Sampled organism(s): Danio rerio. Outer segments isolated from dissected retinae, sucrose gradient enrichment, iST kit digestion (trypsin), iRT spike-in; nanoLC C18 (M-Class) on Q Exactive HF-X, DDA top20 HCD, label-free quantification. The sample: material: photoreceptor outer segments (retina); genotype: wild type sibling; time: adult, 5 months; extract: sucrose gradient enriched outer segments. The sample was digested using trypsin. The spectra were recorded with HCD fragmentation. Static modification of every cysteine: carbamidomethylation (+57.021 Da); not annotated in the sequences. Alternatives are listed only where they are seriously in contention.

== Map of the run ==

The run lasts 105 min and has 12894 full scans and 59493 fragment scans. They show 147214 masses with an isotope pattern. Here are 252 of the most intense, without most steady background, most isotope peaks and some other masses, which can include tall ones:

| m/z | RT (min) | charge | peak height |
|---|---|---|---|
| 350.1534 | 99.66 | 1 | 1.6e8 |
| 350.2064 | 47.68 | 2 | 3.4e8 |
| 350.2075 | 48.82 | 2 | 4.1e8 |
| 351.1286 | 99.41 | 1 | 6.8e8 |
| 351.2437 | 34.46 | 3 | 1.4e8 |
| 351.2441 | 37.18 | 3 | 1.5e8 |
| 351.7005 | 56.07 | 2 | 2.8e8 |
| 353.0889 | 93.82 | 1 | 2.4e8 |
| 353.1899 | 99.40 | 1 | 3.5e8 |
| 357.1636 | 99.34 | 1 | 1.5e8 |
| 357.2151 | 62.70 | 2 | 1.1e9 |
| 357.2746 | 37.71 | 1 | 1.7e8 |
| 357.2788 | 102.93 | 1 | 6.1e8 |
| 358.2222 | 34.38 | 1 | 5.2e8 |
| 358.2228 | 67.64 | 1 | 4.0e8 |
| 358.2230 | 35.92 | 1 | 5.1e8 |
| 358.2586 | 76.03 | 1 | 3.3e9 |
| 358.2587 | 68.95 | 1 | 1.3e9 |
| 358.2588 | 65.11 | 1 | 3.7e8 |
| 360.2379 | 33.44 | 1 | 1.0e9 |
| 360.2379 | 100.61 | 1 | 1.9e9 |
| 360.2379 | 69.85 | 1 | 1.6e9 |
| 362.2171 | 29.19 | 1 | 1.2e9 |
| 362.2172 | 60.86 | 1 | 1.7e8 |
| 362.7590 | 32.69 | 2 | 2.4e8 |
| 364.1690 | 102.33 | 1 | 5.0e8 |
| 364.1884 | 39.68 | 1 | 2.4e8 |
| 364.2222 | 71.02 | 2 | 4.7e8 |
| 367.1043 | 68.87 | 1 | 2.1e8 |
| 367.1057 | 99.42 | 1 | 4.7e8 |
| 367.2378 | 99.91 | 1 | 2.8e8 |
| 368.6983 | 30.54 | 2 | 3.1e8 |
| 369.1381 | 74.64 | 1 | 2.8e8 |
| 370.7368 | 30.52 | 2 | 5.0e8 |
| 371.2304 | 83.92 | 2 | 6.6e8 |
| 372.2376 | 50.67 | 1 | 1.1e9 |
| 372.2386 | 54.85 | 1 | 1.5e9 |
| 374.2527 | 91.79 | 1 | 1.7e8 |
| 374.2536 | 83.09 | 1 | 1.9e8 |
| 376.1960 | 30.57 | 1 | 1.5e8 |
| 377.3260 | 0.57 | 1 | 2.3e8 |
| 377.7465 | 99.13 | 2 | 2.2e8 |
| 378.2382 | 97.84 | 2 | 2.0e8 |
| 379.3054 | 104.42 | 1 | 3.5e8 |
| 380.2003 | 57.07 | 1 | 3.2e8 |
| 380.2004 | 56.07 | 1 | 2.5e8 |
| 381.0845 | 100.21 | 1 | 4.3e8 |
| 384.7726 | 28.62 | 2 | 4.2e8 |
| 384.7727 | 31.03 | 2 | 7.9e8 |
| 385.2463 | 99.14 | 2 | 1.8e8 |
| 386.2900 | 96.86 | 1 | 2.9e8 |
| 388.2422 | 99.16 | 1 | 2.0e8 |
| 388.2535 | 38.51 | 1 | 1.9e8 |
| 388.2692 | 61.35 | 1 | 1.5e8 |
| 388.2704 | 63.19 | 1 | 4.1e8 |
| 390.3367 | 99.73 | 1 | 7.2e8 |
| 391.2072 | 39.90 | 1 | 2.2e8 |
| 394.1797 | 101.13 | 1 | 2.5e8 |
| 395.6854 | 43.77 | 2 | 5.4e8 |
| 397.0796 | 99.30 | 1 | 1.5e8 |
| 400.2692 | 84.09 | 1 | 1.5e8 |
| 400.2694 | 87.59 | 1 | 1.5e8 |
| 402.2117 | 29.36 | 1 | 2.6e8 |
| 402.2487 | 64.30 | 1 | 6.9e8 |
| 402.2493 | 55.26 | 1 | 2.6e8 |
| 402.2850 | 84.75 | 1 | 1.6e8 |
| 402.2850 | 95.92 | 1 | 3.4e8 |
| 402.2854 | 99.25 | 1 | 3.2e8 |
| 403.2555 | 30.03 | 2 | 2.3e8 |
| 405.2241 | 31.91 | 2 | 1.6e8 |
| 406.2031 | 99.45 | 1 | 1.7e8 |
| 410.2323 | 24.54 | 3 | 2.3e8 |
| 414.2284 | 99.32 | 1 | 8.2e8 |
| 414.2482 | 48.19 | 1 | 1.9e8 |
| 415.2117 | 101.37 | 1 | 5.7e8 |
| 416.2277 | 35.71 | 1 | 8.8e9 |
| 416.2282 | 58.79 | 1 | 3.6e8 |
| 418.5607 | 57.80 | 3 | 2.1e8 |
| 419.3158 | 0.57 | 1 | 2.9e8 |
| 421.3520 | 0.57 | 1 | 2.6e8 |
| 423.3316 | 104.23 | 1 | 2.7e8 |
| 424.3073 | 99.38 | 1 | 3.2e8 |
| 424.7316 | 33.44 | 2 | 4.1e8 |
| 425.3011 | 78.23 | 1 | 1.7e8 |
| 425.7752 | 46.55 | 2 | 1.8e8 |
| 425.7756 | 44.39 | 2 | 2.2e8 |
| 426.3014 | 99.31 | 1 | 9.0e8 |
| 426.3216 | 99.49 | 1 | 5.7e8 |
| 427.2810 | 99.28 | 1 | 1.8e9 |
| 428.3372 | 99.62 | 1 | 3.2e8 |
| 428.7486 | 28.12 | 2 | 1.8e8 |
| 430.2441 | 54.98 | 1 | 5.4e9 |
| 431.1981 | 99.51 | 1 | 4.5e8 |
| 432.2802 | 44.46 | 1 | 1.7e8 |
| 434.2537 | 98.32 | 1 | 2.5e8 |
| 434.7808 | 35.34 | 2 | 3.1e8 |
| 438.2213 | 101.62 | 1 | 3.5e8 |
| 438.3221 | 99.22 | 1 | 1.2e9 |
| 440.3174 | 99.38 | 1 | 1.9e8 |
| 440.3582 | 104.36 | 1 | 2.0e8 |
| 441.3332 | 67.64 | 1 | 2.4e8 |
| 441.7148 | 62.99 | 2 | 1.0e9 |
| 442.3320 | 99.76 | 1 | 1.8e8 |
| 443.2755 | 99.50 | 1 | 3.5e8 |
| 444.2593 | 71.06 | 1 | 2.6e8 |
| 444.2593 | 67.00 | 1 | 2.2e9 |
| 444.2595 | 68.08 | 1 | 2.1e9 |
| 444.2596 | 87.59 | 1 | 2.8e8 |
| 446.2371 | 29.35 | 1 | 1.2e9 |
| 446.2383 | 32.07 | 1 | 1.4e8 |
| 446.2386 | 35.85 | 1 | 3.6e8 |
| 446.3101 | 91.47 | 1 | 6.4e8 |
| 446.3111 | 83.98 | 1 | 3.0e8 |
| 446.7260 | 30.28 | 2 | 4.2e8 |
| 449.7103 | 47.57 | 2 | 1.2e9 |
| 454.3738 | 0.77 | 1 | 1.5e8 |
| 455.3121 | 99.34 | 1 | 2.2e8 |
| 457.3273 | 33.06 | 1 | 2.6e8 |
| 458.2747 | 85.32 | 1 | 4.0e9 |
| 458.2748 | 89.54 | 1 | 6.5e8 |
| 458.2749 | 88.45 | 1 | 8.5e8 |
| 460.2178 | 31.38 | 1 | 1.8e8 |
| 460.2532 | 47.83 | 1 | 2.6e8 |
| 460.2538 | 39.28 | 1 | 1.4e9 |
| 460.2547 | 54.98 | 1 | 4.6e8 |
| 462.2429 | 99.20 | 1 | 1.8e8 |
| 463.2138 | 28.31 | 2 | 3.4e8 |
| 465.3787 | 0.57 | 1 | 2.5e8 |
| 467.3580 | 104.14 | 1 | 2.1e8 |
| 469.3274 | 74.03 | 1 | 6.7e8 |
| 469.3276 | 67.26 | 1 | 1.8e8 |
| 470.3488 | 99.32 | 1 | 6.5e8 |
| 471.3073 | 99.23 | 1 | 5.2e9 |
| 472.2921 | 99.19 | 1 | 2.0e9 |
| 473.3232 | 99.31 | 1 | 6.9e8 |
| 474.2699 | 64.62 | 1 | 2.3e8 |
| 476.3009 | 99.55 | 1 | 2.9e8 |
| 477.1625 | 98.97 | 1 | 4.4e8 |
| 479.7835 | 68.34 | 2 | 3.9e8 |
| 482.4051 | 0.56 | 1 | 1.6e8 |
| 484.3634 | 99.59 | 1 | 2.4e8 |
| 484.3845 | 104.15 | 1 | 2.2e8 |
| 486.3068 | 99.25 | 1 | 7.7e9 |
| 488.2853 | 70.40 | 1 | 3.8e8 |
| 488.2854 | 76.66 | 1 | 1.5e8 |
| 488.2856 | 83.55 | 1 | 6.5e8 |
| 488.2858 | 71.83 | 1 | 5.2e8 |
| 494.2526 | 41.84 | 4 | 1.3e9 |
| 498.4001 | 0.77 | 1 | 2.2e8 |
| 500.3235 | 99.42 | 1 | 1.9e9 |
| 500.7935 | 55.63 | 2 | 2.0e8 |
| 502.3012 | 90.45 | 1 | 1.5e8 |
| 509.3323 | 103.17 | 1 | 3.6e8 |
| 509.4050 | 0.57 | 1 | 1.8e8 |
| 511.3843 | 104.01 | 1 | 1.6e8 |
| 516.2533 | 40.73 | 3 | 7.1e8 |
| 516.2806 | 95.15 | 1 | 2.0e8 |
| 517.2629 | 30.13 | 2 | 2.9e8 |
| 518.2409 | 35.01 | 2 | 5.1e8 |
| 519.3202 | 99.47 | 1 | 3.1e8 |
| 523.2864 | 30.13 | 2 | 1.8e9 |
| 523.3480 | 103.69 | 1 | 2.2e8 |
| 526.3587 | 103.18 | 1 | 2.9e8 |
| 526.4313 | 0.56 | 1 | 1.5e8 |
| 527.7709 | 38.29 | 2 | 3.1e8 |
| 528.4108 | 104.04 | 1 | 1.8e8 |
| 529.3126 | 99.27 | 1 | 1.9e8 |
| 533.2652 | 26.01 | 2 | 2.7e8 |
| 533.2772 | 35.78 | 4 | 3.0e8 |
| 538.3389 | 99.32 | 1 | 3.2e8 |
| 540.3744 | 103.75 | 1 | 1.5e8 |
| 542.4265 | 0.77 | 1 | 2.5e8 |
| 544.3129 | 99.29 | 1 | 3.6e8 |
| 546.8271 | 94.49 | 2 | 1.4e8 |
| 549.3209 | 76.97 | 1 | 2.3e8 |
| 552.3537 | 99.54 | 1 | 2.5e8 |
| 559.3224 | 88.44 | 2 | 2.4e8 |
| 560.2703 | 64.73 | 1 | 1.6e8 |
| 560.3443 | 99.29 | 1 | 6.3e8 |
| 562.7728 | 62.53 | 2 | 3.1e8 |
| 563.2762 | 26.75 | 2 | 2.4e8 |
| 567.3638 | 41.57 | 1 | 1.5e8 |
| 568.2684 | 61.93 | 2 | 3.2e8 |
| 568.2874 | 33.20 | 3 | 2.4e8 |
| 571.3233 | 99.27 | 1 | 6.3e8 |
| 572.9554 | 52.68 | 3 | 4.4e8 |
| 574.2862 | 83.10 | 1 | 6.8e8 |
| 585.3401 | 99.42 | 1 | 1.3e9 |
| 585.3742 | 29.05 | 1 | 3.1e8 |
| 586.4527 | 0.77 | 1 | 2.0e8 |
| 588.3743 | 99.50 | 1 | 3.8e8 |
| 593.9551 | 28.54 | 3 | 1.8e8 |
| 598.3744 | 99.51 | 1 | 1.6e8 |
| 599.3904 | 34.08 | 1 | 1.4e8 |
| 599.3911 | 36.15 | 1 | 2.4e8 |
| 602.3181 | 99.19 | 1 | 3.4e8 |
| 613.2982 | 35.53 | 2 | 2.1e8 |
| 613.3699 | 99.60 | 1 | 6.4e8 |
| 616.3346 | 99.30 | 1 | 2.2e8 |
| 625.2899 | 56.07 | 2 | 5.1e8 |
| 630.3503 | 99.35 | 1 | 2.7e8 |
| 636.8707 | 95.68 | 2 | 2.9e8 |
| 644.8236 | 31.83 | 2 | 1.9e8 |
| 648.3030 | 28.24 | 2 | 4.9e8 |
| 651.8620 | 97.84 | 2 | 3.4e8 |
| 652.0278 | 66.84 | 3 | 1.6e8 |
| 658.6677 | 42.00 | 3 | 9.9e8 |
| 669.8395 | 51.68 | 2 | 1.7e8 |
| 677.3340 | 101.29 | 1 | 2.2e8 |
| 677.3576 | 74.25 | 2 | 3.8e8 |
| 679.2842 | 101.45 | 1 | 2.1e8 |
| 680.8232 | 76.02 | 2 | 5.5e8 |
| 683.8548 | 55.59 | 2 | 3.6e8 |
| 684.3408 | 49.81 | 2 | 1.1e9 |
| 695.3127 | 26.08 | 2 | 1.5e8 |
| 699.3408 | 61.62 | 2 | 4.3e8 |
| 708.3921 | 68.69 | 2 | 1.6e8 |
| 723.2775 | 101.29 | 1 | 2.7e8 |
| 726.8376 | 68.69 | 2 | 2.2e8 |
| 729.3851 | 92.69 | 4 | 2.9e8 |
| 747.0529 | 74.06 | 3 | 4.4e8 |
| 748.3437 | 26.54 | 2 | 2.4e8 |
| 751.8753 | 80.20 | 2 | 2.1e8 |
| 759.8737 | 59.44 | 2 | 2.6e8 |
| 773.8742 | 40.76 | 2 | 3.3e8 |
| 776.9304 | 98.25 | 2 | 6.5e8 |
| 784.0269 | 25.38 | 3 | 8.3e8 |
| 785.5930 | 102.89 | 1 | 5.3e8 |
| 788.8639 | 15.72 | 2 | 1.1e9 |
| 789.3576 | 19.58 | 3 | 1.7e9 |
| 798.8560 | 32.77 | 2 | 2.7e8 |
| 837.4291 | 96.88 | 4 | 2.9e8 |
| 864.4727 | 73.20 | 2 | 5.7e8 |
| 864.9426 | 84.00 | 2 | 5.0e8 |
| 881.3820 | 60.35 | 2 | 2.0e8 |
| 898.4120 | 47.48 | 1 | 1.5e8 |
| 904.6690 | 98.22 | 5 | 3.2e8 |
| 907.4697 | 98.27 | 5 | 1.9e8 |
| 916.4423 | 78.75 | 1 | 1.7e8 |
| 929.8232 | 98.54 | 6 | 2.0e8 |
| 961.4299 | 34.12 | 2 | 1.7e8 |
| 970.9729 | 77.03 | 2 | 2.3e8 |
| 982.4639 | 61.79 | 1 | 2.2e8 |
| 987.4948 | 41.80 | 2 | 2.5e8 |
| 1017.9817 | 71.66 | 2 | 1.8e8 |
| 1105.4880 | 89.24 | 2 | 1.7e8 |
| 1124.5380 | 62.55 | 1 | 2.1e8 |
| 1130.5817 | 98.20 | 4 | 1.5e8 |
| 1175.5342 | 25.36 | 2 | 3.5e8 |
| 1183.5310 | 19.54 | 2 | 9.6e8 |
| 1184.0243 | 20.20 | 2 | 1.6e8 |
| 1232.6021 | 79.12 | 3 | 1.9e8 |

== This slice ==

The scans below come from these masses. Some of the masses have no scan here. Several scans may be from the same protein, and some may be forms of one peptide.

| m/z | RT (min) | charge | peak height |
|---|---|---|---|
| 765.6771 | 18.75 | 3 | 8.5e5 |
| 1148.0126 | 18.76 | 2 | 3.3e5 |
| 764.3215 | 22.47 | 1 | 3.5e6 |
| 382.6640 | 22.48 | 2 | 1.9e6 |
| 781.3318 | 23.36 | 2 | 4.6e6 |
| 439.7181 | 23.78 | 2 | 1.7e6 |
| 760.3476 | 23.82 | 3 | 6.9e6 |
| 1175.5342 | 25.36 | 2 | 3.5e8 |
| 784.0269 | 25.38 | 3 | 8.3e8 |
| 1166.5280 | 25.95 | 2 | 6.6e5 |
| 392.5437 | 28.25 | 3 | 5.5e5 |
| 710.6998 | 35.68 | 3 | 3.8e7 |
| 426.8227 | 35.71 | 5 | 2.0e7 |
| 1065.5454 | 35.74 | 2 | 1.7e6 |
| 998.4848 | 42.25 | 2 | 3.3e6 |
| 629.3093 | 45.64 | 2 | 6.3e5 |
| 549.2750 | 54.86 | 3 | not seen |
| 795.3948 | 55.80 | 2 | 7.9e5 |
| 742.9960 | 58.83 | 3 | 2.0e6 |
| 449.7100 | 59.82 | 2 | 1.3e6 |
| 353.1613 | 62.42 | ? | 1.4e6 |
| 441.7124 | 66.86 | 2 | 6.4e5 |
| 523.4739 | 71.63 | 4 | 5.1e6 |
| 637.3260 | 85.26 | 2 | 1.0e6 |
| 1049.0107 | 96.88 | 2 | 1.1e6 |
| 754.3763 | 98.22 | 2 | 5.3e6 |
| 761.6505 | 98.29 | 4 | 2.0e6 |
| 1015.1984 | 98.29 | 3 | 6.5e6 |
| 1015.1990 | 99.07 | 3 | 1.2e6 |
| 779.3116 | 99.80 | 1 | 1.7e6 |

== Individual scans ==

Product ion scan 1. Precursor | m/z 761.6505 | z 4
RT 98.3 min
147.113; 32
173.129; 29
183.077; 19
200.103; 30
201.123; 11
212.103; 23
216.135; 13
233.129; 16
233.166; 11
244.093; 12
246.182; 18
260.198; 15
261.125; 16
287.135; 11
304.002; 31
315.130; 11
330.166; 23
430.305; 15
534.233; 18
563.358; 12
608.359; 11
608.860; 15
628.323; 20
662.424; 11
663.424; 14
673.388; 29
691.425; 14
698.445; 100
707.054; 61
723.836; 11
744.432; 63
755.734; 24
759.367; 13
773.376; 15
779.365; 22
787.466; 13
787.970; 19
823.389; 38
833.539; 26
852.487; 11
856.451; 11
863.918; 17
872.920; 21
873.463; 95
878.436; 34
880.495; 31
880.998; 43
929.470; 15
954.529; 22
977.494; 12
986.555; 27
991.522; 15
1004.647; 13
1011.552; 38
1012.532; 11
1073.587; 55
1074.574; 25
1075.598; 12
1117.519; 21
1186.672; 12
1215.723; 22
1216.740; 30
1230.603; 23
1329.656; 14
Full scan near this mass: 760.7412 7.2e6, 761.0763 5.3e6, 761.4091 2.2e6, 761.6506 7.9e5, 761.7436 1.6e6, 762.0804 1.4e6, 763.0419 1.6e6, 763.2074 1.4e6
What each peak is: 147.113 -> y1 +K; 246.182 -> y2 +V; 430.305 -> y4 +AI; 673.388 -> y6 +NE; 744.432 -> y7 +A; 873.463 -> y8 +E; 986.555 -> y9 +I; 1073.587 -> y10 +S; 1186.672 -> y11 +I; 991.522 -> y28+++; 200.103 -> b2 +AQ; 287.135 -> b3 +S; 823.389 -> b16++; 872.920 -> b17++ +V; 929.470 -> b18++ +L; 856.451 -> y8-NH3; 183.077 -> b2-NH3; 863.918 -> b17-H2O++; 977.494 -> b19-NH3++; 315.130 -> internal EAN; 330.166 -> internal SEL
Top hit: AQSELVSASDEATRAEVLISIEANEAIVK (confidence 99%)
From: ATP synthase F(1) complex subunit delta, mitochondrial (atp5f1d, Q6P1J5)

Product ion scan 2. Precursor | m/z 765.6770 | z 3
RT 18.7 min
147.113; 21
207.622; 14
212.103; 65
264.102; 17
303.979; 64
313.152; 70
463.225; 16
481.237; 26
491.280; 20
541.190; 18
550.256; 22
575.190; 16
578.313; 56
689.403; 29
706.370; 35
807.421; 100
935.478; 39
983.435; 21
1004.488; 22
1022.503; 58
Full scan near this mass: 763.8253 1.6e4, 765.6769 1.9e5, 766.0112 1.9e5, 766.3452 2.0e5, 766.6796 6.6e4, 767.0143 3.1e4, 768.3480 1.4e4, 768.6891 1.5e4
What each peak is: 147.113 -> y1 +K; 491.280 -> y5; 578.313 -> y6 +S; 706.370 -> y7 +Q; 807.421 -> y8 +T; 935.478 -> y9 +Q; 1022.503 -> y10 +S; 212.103 -> b2 +PN; 313.152 -> b3 +T; 481.237 -> b5 +PA; 1004.488 -> y10-H2O; 983.435 -> y21-NH3++; 463.225 -> b5-H2O; 550.256 -> b6-H2O
Top hit: PNTPASGANGDGSM(ox)SQTQSGSTVK (confidence 90%)
From: Protease 1 (P15636, Achromobacter lyticus), a common contaminant

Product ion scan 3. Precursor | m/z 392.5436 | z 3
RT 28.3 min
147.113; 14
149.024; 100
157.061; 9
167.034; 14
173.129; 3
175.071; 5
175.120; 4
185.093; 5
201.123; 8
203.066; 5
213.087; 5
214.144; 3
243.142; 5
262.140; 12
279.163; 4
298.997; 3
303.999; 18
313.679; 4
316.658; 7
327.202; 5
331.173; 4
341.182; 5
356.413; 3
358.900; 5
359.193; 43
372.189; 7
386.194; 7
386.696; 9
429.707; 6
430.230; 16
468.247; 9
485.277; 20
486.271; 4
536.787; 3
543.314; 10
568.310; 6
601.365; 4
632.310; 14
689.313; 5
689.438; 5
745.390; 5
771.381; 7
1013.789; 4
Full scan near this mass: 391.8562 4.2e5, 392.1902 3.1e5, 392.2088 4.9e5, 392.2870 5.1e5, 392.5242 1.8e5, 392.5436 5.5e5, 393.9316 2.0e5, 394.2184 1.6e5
What each peak is: 147.113 -> y1 +K; 262.140 -> y2 +D; 359.193 -> y3 +P; 430.230 -> y4 +A; 543.314 -> y5 +I; 243.142 -> b2 +KN; 372.189 -> b3 +E; 485.277 -> b4 +I; 632.310 -> b5 +M(ox); 316.658 -> b5++; 745.390 -> b6 +I; 341.182 -> y3-H2O; 468.247 -> b4-NH3; 568.310 -> b5-CH4SO
Top hit: KNEIM(ox)IAPDK via the M+1 peak (confidence 99%)
From: Dynein light chain roadblock (dynlrb1, Q7ZUX8)

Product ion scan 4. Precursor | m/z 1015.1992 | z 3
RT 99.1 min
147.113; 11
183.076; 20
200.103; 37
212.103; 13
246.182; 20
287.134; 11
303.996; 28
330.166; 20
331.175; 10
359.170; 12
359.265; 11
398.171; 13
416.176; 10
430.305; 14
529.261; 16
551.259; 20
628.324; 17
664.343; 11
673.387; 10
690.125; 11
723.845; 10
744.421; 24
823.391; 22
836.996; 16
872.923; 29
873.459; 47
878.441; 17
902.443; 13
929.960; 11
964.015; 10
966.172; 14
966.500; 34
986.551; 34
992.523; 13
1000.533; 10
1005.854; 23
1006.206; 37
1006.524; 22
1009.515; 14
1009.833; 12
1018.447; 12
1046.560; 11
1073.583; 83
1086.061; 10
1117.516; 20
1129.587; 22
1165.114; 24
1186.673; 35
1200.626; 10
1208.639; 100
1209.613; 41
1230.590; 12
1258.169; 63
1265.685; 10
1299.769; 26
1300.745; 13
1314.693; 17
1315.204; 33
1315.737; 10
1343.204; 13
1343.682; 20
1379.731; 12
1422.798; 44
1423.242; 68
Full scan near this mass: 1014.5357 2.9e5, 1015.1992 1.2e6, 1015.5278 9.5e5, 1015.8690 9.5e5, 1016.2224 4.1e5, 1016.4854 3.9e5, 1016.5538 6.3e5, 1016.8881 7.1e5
The same neutral mass as scan 1, at another charge. Recurring here: that scan's y2, y4, y6, y7, y8, y9, y10 and y11.
What each peak is: 147.113 -> y1 +K; 246.182 -> y2 +V; 359.265 -> y3 +I; 430.305 -> y4 +A; 673.387 -> y6 +NE; 744.421 -> y7 +A; 873.459 -> y8 +E; 986.551 -> y9 +I; 1073.583 -> y10 +S; 1186.673 -> y11 +I; 1299.769 -> y12 +L; 1129.587 -> y21++; 1165.114 -> y22++ +A; 1208.639 -> y23++ +S; 1258.169 -> y24++ +V; 1314.693 -> y25++ +L; 200.103 -> b2 +AQ; 287.134 -> b3 +S; 416.176 -> b4 +E; 529.261 -> b5 +L; 628.324 -> b6 +V; 1117.516 -> b11; 823.391 -> b16++; 872.923 -> b17++ +V; 1086.061 -> b21++; 183.076 -> b2-NH3; 398.171 -> b4-H2O; 1009.515 -> p-NH3+++; 330.166 -> internal SEL; 1315.204 -> y25++ 13C
Top hit: AQSELVSASDEATRAEVLISIEANEAIVK (confidence 99%)
From: ATP synthase F(1) complex subunit delta, mitochondrial (atp5f1d, Q6P1J5)

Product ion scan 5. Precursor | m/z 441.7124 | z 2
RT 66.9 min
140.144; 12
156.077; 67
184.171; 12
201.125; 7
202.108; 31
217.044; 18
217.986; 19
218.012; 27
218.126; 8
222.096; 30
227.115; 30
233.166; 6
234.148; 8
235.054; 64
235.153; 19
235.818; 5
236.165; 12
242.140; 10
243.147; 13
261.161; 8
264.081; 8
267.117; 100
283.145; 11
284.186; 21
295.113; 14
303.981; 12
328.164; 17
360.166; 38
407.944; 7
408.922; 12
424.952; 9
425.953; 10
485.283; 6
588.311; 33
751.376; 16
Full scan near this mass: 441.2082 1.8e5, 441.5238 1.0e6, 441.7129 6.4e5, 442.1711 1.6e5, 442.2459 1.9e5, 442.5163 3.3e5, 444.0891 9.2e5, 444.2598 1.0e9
What each peak is: 156.077 -> y1 +H; 227.115 -> y2 +A; 328.164 -> y3 +T; 588.311 -> y5 +FL; 751.376 -> y6 +Y; 295.113 -> b2 +MY; 267.117 -> a2
Top hit: MYFLTAH (confidence 98%)
From: Protease 1 (P15636, Achromobacter lyticus), a common contaminant

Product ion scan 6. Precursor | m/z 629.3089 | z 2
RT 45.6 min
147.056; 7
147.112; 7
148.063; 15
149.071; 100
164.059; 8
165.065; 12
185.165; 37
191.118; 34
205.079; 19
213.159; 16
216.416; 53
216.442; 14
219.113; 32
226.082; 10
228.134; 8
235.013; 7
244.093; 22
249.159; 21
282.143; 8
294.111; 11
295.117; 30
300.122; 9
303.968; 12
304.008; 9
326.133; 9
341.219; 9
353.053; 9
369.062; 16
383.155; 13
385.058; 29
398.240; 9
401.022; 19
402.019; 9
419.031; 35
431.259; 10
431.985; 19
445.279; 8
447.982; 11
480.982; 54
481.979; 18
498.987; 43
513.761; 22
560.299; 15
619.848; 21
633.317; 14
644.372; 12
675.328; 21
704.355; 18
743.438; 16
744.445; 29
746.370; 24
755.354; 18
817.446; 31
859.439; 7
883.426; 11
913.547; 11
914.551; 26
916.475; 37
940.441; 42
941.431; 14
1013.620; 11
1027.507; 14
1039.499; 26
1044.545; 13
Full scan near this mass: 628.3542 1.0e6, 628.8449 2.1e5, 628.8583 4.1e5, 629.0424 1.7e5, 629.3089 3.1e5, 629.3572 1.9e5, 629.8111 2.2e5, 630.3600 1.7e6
What each peak is: 147.112 -> y1 +K; 755.354 -> y7; 883.426 -> y8 +Q; 940.441 -> y9 +G; 1039.499 -> y10 +V; 219.113 -> b2 +AF; 191.118 -> a2
Top hit: AFVGQTFTSGDK (confidence 90%)
From: Phosphoglucomutase-1 (pgm1, Q7SXW7)
Looks chimeric with: QDVGIVQAAVQK [z=2] - 244.093 -> b2; 445.279 -> y4; 644.372 -> y6; 743.438 -> y7; 913.547 -> y9

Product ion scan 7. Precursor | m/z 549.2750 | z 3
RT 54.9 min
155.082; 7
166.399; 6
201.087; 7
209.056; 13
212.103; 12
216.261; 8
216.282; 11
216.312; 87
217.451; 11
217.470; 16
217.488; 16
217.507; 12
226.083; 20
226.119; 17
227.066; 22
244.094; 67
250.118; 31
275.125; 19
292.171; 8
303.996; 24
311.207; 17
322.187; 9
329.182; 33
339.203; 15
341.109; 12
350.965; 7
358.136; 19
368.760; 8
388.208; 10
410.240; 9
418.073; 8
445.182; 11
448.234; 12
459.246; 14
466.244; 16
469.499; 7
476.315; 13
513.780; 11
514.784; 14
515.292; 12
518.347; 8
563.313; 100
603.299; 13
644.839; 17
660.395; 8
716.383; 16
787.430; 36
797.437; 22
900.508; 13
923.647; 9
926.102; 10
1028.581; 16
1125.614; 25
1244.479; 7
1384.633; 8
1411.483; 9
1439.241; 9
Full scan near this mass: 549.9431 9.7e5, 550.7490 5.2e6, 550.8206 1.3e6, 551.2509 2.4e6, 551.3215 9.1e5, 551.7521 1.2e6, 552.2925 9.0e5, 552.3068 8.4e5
What each peak is: 329.182 -> y3 +PNV; 466.244 -> y4 +H; 603.299 -> y5 +H; 716.383 -> y6 +I; 787.430 -> y7 +A; 900.508 -> y8 +I; 1028.581 -> y10 +GA; 514.784 -> y10++; 1125.614 -> y11 +P; 563.313 -> y11++; 644.839 -> y12++ +Y; 244.094 -> b2 +DQ; 358.136 -> b3 +N; 448.234 -> y4-H2O; 226.083 -> b2-H2O; 227.066 -> b2-NH3; 341.109 -> b3-NH3; 155.082 -> internal PG; 212.103 -> internal PN; 226.119 -> internal PGA; 275.125 -> internal HH; 322.187 -> internal AIH; 339.203 -> internal PGAI; 388.208 -> internal IHH; 410.240 -> internal PGAIA; 459.246 -> internal AIHH
Top hit: DQNYPGAIAIHHPNV (confidence 99%)
From: Protease 1 (P15636, Achromobacter lyticus), a common contaminant

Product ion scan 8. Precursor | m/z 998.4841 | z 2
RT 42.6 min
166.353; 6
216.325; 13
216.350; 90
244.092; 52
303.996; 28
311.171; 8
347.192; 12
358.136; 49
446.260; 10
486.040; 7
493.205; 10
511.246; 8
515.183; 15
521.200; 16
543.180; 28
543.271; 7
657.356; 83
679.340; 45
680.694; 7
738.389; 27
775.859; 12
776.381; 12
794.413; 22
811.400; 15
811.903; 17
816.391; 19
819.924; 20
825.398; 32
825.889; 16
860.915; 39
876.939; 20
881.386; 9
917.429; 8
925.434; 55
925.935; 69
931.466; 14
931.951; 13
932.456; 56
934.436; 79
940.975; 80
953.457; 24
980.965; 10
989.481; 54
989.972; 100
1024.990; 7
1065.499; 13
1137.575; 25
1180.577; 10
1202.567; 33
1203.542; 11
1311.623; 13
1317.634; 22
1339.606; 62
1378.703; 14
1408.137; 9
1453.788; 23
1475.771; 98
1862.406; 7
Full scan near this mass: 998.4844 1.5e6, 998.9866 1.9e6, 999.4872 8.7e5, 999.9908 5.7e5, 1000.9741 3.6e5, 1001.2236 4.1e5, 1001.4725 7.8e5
What each peak is: none
Top hit: none found

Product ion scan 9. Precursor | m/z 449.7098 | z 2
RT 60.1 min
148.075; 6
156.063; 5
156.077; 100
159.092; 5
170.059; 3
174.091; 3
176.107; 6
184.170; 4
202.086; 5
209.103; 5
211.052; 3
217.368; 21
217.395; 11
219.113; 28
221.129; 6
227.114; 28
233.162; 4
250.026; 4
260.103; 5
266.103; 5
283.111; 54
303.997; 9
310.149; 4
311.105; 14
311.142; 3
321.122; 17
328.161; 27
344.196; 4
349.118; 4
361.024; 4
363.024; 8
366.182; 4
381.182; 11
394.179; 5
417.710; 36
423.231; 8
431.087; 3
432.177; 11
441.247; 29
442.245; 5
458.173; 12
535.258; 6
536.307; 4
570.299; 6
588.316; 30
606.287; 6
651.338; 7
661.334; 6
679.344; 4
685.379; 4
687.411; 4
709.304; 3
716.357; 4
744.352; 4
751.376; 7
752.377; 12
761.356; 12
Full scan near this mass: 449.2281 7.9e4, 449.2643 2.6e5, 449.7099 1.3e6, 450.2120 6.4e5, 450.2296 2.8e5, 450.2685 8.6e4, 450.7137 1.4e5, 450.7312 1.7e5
Compared with scan 5, this peptide measures about 15.99 Da heavier. Shared peaks include that scan's y1, y2, y3, y5 and y6. Shifted by that mass: that scan's b2 to 311.105.
What each peak is: 156.077 -> y1 +H; 227.114 -> y2 +A; 328.161 -> y3 +T; 441.247 -> y4 +L; 221.129 -> y4++; 588.316 -> y5 +F; 751.376 -> y6 +Y; 311.105 -> b2 +M(ox)Y; 458.173 -> b3 +F; 209.103 -> y2-H2O; 310.149 -> y3-H2O; 423.231 -> y4-H2O; 570.299 -> y5-H2O; 394.179 -> b3-CH4SO; 679.344 -> b6-CH4SO; 283.111 -> a2; 417.710 -> p-CH4SO++
Top hit: M(ox)YFLTAH (confidence 99%)
From: Protease 1 (P15636, Achromobacter lyticus), a common contaminant

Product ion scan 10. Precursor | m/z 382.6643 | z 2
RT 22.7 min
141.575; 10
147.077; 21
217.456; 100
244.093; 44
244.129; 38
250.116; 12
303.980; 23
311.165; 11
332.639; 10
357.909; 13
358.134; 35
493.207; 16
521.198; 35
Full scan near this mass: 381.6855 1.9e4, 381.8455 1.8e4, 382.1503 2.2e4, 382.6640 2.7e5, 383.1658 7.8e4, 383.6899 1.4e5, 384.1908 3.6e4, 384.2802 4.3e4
Compared with scan 7, the neutral mass is about 881.49 Da lighter. Recurring here: scan 7's b2 and b3. Moved by the same mass: that scan's y11 to 244.129 (y3 here).
What each peak is: 147.077 -> y2 +GA; 244.129 -> y3 +P; 244.093 -> b2 +DQ; 358.134 -> b3 +N; 521.198 -> b4 +Y; 493.207 -> a4
Top hit: DQNYPGA (confidence 95%)
From: Protease 1 (P15636, Achromobacter lyticus), a common contaminant

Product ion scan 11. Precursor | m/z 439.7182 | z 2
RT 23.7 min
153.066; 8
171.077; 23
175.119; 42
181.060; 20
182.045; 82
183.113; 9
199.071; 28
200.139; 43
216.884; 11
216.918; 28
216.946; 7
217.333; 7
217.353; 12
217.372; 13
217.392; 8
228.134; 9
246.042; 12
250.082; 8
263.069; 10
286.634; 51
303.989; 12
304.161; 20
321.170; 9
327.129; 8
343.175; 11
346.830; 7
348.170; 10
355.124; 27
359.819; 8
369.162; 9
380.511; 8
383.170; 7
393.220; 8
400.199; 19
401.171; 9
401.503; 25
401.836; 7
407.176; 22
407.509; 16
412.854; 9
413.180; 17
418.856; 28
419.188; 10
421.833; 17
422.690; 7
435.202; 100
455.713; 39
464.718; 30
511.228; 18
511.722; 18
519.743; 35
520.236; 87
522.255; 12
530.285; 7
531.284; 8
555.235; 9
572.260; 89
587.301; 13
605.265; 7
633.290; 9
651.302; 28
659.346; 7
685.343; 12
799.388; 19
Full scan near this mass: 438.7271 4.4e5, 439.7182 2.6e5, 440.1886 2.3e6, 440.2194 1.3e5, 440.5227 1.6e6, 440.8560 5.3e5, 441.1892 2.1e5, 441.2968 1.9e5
What each peak is: 393.220 -> y3 +M(ox)VK; 522.255 -> y4 +E; 651.302 -> y5 +E; 228.134 -> b2 +NL; 587.301 -> y5-CH4SO; 633.290 -> y5-H2O; 200.139 -> a2
Top hit: NLEEM(ox)VK (confidence 90%)
From: Glutaredoxin-related protein 5, mitochondrial (glrx5, Q6PBM1)

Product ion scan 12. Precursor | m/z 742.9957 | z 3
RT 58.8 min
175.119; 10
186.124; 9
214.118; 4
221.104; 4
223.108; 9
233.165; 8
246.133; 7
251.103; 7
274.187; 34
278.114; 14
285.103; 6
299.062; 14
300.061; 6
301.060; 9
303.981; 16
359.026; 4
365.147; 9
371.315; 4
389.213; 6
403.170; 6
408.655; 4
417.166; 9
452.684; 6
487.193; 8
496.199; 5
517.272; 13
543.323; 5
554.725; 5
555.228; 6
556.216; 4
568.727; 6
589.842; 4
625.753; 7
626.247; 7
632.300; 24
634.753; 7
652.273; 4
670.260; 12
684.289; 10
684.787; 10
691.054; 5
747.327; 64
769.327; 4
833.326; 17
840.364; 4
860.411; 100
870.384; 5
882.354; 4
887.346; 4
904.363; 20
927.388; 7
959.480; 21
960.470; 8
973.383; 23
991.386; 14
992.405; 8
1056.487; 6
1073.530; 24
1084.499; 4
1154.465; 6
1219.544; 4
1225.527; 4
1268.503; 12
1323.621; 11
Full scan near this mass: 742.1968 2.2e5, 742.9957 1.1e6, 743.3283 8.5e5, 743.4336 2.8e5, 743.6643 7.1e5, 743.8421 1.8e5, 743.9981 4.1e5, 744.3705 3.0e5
What each peak is: 175.119 -> y1 +R; 274.187 -> y2 +V; 389.213 -> y3 +D; 517.272 -> y4 +Q; 632.300 -> y5 +D; 747.327 -> y6 +D; 860.411 -> y7 +L; 959.480 -> y8 +V; 1073.530 -> y9 +N; 1323.621 -> y11 +SY; 285.103 -> b2 +M(ox)H; 556.216 -> b5 +GVD; 670.260 -> b6 +N; 833.326 -> b7 +Y; 417.166 -> b7++; 904.363 -> b8 +A; 452.684 -> b8++; 991.386 -> b9 +S; 496.199 -> b9++; 1154.465 -> b10 +Y; 1268.503 -> b11 +N; 634.753 -> b11++; 684.289 -> b12++ +V; 1056.487 -> y9-NH3; 221.104 -> b2-CH4SO; 769.327 -> b7-CH4SO; 408.655 -> b7-NH3++; 840.364 -> b8-CH4SO; 973.383 -> b9-H2O; 487.193 -> b9-H2O++; 568.727 -> b10-H2O++; 625.753 -> b11-H2O++; 626.247 -> b11-NH3++; 186.124 -> internal NV-CO; 214.118 -> internal NV; 223.108 -> internal SY-CO; 251.103 -> internal SY; 278.114 -> internal NY; 365.147 -> internal SYN; 684.787 -> b12++ 13C
Top hit: M(ox)HGVDNYASYNVLDDQDVR (confidence 99%)
From: Glutaredoxin-related protein 5, mitochondrial (glrx5, Q6PBM1)

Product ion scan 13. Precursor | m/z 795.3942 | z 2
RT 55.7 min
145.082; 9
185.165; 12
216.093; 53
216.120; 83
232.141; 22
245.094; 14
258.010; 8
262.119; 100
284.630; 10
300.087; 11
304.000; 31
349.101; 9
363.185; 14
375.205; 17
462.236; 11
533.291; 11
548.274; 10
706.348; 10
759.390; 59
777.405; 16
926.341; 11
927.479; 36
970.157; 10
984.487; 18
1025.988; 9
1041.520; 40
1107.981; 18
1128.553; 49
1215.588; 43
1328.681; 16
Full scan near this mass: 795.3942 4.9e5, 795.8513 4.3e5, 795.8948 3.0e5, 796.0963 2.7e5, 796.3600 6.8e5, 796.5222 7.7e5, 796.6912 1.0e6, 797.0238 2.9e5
What each peak is: 363.185 -> y3 +TDK; 533.291 -> y5 +GI; 759.390 -> y7 +PE; 927.479 -> y9 +PA; 984.487 -> y10 +G; 1041.520 -> y11 +G; 1128.553 -> y12 +S; 1215.588 -> y13 +S; 1328.681 -> y14 +I; 262.119 -> b2 +FN; 375.205 -> b3 +I; 462.236 -> b4 +S; 245.094 -> b2-NH3
Top hit: FNISSGGPAPEGITDK (confidence 99%)
From: Phosphoglucomutase-1 (pgm1, Q7SXW7)

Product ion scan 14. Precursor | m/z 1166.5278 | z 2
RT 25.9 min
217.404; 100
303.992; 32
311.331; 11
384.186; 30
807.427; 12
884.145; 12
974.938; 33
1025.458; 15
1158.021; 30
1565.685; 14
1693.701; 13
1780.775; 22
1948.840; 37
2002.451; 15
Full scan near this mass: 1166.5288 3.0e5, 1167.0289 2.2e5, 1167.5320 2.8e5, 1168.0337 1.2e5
What each peak is: 807.427 -> y8; 1565.685 -> y16; 1780.775 -> y19 +SGA; 1948.840 -> y21 +PA; 974.938 -> y21++; 1025.458 -> y22++ +T; 384.186 -> b4; 1158.021 -> p-NH3++
Top hit: APNTPASGANGD(-h2o)GSMSQTQSGSTVK (confidence 15%); alternatively APNTPASGANGDGSMS(-h2o)QTQSGSTVK (confidence 5%); alternatively APNTPASGANGDGS(-h2o)MSQTQSGSTVK (confidence 5%)
Localization is not certain.
From: Protease 1 (P15636, Achromobacter lyticus), a common contaminant, if the peptide is right

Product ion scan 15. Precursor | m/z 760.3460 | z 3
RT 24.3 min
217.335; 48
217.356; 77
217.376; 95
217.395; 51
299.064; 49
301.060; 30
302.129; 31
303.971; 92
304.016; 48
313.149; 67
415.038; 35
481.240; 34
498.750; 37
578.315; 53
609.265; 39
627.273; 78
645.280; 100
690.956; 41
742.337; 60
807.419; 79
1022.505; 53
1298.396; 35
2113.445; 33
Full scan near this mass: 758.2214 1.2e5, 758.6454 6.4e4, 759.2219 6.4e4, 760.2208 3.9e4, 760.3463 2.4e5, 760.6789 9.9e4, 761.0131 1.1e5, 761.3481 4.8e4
Relative to scan 2, the neutral mass is about 15.99 Da lighter. Shared peaks include that scan's b3, b5, y6, y8 and y10.
What each peak is: 578.315 -> y6; 807.419 -> y8 +TQ; 1022.505 -> y10 +SQ; 313.149 -> b3 +PNT; 481.240 -> b5 +PA
Top hit: PNTPASGANGDGSMSQTQSGSTVK (confidence 60%)
From: Protease 1 (P15636, Achromobacter lyticus), a common contaminant, if the peptide is right

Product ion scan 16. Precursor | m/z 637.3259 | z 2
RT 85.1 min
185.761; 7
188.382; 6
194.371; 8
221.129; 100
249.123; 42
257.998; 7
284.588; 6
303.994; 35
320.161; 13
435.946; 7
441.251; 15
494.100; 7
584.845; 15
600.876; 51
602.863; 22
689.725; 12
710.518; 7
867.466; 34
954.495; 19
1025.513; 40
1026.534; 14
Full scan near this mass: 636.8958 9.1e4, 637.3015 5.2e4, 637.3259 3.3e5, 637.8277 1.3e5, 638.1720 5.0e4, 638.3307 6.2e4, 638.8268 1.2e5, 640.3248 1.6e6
What each peak is: 441.251 -> y3 +FFK; 867.466 -> y7; 954.495 -> y8 +S; 249.123 -> b2 +TF; 320.161 -> b3 +A; 221.129 -> a2
Top hit: TFASPTEVFFK (confidence 80%)
From: ATP synthase F(1) complex subunit delta, mitochondrial (atp5f1d, Q6P1J5), if the peptide is right

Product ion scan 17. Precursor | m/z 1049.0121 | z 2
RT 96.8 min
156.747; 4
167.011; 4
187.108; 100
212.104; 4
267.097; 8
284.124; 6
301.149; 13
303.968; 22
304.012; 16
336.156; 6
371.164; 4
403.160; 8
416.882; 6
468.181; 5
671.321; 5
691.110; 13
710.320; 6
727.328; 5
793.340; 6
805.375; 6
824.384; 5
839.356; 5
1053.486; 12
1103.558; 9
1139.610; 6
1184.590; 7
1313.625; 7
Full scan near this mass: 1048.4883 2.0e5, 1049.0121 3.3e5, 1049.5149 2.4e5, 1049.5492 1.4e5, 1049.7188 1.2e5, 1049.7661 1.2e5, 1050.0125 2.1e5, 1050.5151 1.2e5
What each peak is: 187.108 -> y2 +PA; 301.149 -> y3 +N; 671.321 -> y7; 1139.610 -> y11; 336.156 -> b3 +ATY; 1184.590 -> b11; 1313.625 -> b12 +E; 284.124 -> y3-NH3; 839.356 -> b8-H2O; 1053.486 -> b10-H2O; 212.104 -> internal NP
Top hit: ATYATSDFTLLELNNAANPA (confidence 90%)
From: Protease 1 (P15636, Achromobacter lyticus), a common contaminant

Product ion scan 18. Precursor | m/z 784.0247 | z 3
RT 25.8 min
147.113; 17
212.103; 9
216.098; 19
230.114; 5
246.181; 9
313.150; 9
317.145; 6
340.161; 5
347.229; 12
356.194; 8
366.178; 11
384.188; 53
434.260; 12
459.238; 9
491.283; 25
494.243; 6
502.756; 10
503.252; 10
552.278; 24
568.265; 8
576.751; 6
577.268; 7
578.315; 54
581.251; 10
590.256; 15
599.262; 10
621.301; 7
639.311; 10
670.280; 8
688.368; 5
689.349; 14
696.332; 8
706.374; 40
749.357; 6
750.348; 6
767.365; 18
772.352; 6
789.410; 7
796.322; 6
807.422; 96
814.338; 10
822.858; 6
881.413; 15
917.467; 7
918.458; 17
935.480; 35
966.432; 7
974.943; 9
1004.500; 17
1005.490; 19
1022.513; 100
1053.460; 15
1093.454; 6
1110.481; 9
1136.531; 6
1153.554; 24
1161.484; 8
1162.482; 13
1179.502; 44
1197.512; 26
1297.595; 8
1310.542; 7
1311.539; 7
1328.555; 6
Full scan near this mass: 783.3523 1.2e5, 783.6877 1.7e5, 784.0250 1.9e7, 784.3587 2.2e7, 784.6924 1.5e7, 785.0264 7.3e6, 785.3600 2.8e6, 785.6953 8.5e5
Against scan 2, the neutral mass is about 55.04 Da heavier. Shared peaks include that scan's y1, y5, y6, y7, y8, y9 and y10.
What each peak is: 147.113 -> y1 +K; 246.181 -> y2 +V; 347.229 -> y3 +T; 434.260 -> y4 +S; 491.283 -> y5 +G; 578.315 -> y6 +S; 706.374 -> y7 +Q; 807.422 -> y8 +T; 935.480 -> y9 +Q; 1022.513 -> y10 +S; 1153.554 -> y11 +M; 1297.595 -> y13 +GS; 384.188 -> b4; 552.278 -> b6 +PA; 639.311 -> b7 +S; 696.332 -> b8 +G; 767.365 -> b9 +A; 881.413 -> b10 +N; 1053.460 -> b12 +GD; 1110.481 -> b13 +G; 1197.512 -> b14 +S; 1328.555 -> b15 +M; 688.368 -> y7-H2O; 689.349 -> y7-NH3; 789.410 -> y8-H2O; 917.467 -> y9-H2O; 918.458 -> y9-NH3; 459.238 -> y9-H2O++; 1004.500 -> y10-H2O; 1005.490 -> y10-NH3; 502.756 -> y10-H2O++; 1136.531 -> y11-NH3; 974.943 -> y21-H2O++; 366.178 -> b4-H2O; 621.301 -> b7-H2O; 749.357 -> b9-H2O; 750.348 -> b9-NH3; 1093.454 -> b13-NH3; 1179.502 -> b14-H2O; 1310.542 -> b15-H2O; 1311.539 -> b15-NH3; 356.194 -> a4; 212.103 -> internal PN; 216.098 -> internal NT; 230.114 -> internal QT; 313.150 -> internal PNT; 317.145 -> internal SQT
Top hit: APNTPASGANGDGSMSQTQSGSTVK (confidence 98%)
From: Protease 1 (P15636, Achromobacter lyticus), a common contaminant

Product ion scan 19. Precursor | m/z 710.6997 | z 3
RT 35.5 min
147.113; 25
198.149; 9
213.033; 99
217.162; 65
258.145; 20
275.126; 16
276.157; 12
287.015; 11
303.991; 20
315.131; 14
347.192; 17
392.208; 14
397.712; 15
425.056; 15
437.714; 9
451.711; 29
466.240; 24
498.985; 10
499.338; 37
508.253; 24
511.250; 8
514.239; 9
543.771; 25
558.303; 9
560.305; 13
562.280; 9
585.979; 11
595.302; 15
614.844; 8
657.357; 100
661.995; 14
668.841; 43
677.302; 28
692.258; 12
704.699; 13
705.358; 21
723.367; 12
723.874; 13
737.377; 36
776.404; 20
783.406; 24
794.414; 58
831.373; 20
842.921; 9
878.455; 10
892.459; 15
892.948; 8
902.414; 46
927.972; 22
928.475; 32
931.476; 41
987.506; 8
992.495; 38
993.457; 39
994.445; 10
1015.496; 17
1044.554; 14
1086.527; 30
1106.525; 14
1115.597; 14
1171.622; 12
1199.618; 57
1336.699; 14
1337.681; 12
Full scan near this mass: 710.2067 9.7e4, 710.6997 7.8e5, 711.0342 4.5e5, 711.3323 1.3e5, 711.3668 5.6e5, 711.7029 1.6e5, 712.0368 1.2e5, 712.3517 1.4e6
What each peak is: 147.113 -> y1 +K; 276.157 -> y2 +E; 347.192 -> y3 +A; 560.305 -> y5 +NV; 657.357 -> y6 +P; 794.414 -> y7 +H; 397.712 -> y7++; 931.476 -> y8 +H; 466.240 -> y8++; 1044.554 -> y9 +I; 1115.597 -> y10 +A; 558.303 -> y10++; 614.844 -> y11++ +I; 987.506 -> y18++; 514.239 -> b4; 677.302 -> b5 +Y; 831.373 -> b7 +PG; 902.414 -> b8 +A; 451.711 -> b8++; 1015.496 -> b9 +I; 508.253 -> b9++; 1086.527 -> b10 +A; 543.771 -> b10++; 1199.618 -> b11 +I; 668.841 -> b12++ +H; 737.377 -> b13++ +H; 842.921 -> b15++ +PN; 892.459 -> b16++ +V; 927.972 -> b17++ +A; 992.495 -> b18++ +E; 258.145 -> y2-H2O; 776.404 -> y7-H2O; 1171.622 -> a11; 704.699 -> p-H2O+++; 275.126 -> internal HH; 511.250 -> internal PNVAE; 928.475 -> b17++ 13C
Top hit: RDQNYPGAIAIHHPNVAEK (confidence 99%)
From: Protease 1 (P15636, Achromobacter lyticus), a common contaminant

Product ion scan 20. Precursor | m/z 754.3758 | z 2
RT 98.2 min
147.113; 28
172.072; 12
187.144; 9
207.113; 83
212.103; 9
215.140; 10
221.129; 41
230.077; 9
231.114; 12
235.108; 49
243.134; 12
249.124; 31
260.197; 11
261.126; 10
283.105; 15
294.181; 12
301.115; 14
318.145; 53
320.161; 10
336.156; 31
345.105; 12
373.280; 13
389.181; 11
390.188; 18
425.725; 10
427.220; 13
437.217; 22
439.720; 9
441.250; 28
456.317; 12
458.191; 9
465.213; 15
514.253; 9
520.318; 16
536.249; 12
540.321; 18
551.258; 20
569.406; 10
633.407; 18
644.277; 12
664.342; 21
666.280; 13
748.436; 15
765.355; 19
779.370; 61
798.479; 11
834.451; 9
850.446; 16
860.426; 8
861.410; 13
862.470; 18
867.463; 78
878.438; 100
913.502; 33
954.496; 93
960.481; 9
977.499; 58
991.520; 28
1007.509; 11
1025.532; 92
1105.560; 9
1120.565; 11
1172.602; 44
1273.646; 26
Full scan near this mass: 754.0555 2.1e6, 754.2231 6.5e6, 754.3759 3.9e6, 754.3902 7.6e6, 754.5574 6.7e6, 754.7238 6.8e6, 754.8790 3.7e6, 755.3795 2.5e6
What each peak is: 147.113 -> y1 +K; 294.181 -> y2 +F; 441.250 -> y3 +F; 540.321 -> y4 +V; 867.463 -> y7 +PTE; 954.496 -> y8 +S; 1025.532 -> y9 +A; 1172.602 -> y10 +F; 1273.646 -> y11 +T; 235.108 -> b2 +SF; 336.156 -> b3 +T; 425.725 -> y7-NH3++; 318.145 -> b3-H2O; 465.213 -> b4-H2O; 536.249 -> b5-H2O; 207.113 -> a2; 221.129 -> internal FT-CO; 231.114 -> internal FT-H2O; 249.124 -> internal FT; 320.161 -> internal TFA; 427.220 -> internal PTEV
Top hit: SFTFASPTEVFFK (confidence 99%)
From: ATP synthase F(1) complex subunit delta, mitochondrial (atp5f1d, Q6P1J5)

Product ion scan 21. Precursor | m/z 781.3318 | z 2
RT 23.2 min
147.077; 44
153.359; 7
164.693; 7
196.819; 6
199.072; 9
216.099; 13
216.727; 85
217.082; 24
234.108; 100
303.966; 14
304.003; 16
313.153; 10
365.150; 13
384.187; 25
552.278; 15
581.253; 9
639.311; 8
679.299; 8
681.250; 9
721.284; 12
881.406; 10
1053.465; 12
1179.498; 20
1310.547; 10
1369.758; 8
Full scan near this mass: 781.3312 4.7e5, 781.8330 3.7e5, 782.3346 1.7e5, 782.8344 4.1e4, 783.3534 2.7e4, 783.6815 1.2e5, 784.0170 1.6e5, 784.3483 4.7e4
Against scan 18, this peptide measures about 788.40 Da lighter. Recurring here: scan 18's b4, b6, b7, b10 and b12. Shifted by that mass: that scan's y9 to 147.077 (y1 here), y10 to 234.108 (y2 here), y11 to 365.150 (y3 here).
What each peak is: 147.077 -> y1 +Q; 234.108 -> y2 +S; 365.150 -> y3 +M; 681.250 -> y7; 384.187 -> b4; 552.278 -> b6 +PA; 639.311 -> b7 +S; 881.406 -> b10 +GAN; 1053.465 -> b12 +GD; 216.099 -> y2-H2O; 217.082 -> y2-NH3; 679.299 -> b8-NH3; 1179.498 -> b14-H2O; 1310.547 -> b15-H2O; 313.153 -> internal PNT
Top hit: APNTPASGANGDGSMSQ (confidence 99%)
From: Protease 1 (P15636, Achromobacter lyticus), a common contaminant

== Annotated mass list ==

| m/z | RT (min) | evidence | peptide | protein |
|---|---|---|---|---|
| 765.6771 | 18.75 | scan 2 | PNTPASGANGDGSM(ox)SQTQSGSTVK | Protease 1 (P15636) of Achromobacter lyticus, a contaminant |
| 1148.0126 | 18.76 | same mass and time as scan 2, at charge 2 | PNTPASGANGDGSM(ox)SQTQSGSTVK | Protease 1 (P15636) of Achromobacter lyticus, a contaminant |
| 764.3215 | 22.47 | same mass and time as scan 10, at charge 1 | DQNYPGA | Protease 1 (P15636) of Achromobacter lyticus, a contaminant |
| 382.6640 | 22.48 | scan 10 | DQNYPGA | Protease 1 (P15636) of Achromobacter lyticus, a contaminant |
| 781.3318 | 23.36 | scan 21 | APNTPASGANGDGSMSQ | Protease 1 (P15636) of Achromobacter lyticus, a contaminant |
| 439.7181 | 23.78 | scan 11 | NLEEM(ox)VK | glrx5 |
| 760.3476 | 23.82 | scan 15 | PNTPASGANGDGSMSQTQSGSTVK (uncertain) | Protease 1 (P15636) of Achromobacter lyticus, a contaminant, if the peptide is right |
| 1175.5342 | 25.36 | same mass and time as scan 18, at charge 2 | APNTPASGANGDGSMSQTQSGSTVK | Protease 1 (P15636) of Achromobacter lyticus, a contaminant |
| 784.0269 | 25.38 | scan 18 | APNTPASGANGDGSMSQTQSGSTVK | Protease 1 (P15636) of Achromobacter lyticus, a contaminant |
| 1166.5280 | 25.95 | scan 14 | APNTPASGANGD(-h2o)GSMSQTQSGSTVK (only a guess) | Protease 1 (P15636) of Achromobacter lyticus, a contaminant, if the peptide is right |
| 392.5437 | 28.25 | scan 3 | KNEIM(ox)IAPDK via the M+1 peak | dynlrb1 |
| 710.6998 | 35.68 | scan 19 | RDQNYPGAIAIHHPNVAEK | Protease 1 (P15636) of Achromobacter lyticus, a contaminant |
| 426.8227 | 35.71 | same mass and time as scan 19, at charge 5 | RDQNYPGAIAIHHPNVAEK | Protease 1 (P15636) of Achromobacter lyticus, a contaminant |
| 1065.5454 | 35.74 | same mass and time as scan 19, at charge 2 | RDQNYPGAIAIHHPNVAEK | Protease 1 (P15636) of Achromobacter lyticus, a contaminant |
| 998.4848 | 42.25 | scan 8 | unknown | - |
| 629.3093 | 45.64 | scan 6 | AFVGQTFTSGDK | pgm1 |
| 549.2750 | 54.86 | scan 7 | DQNYPGAIAIHHPNV | Protease 1 (P15636) of Achromobacter lyticus, a contaminant |
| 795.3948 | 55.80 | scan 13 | FNISSGGPAPEGITDK | pgm1 |
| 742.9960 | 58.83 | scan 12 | M(ox)HGVDNYASYNVLDDQDVR | glrx5 |
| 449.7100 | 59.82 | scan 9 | M(ox)YFLTAH | Protease 1 (P15636) of Achromobacter lyticus, a contaminant |
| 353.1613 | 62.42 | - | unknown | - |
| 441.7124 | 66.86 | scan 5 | MYFLTAH | Protease 1 (P15636) of Achromobacter lyticus, a contaminant |
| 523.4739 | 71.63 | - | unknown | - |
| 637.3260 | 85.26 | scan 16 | TFASPTEVFFK (uncertain) | atp5f1d, if the peptide is right |
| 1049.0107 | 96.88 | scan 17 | ATYATSDFTLLELNNAANPA | Protease 1 (P15636) of Achromobacter lyticus, a contaminant |
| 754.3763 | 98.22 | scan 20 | SFTFASPTEVFFK | atp5f1d |
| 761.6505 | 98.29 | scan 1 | AQSELVSASDEATRAEVLISIEANEAIVK | atp5f1d |
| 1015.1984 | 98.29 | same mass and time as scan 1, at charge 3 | AQSELVSASDEATRAEVLISIEANEAIVK | atp5f1d |
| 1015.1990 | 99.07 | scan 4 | AQSELVSASDEATRAEVLISIEANEAIVK | atp5f1d |
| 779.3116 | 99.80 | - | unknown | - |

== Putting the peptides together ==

- Scans 1, 4 and 20: 2 peptides of ATP synthase F(1) complex subunit delta, mitochondrial (atp5f1d, Q6P1J5). These scans cover residues 30-42 and 128-156 of its 159 residues. Scan 16 may belong here too.
- Scans 2, 5, 7, 9, 10, 17, 18, 19 and 21: 8 peptides of Protease 1 (P15636, Achromobacter lyticus), a common contaminant. These scans cover residues 255-261, 287-331 and 342-360 of its 653 residues. Scans 14 and 15 may belong here too.
- Scans 6 and 13: 2 peptides of Phosphoglucomutase-1 (pgm1, Q7SXW7). These scans cover residues 131-146 and 452-463 of its 561 residues.
- Scans 11 and 12: 2 peptides of Glutaredoxin-related protein 5, mitochondrial (glrx5, Q6PBM1). These scans cover residues 44-50 and 79-97 of its 155 residues.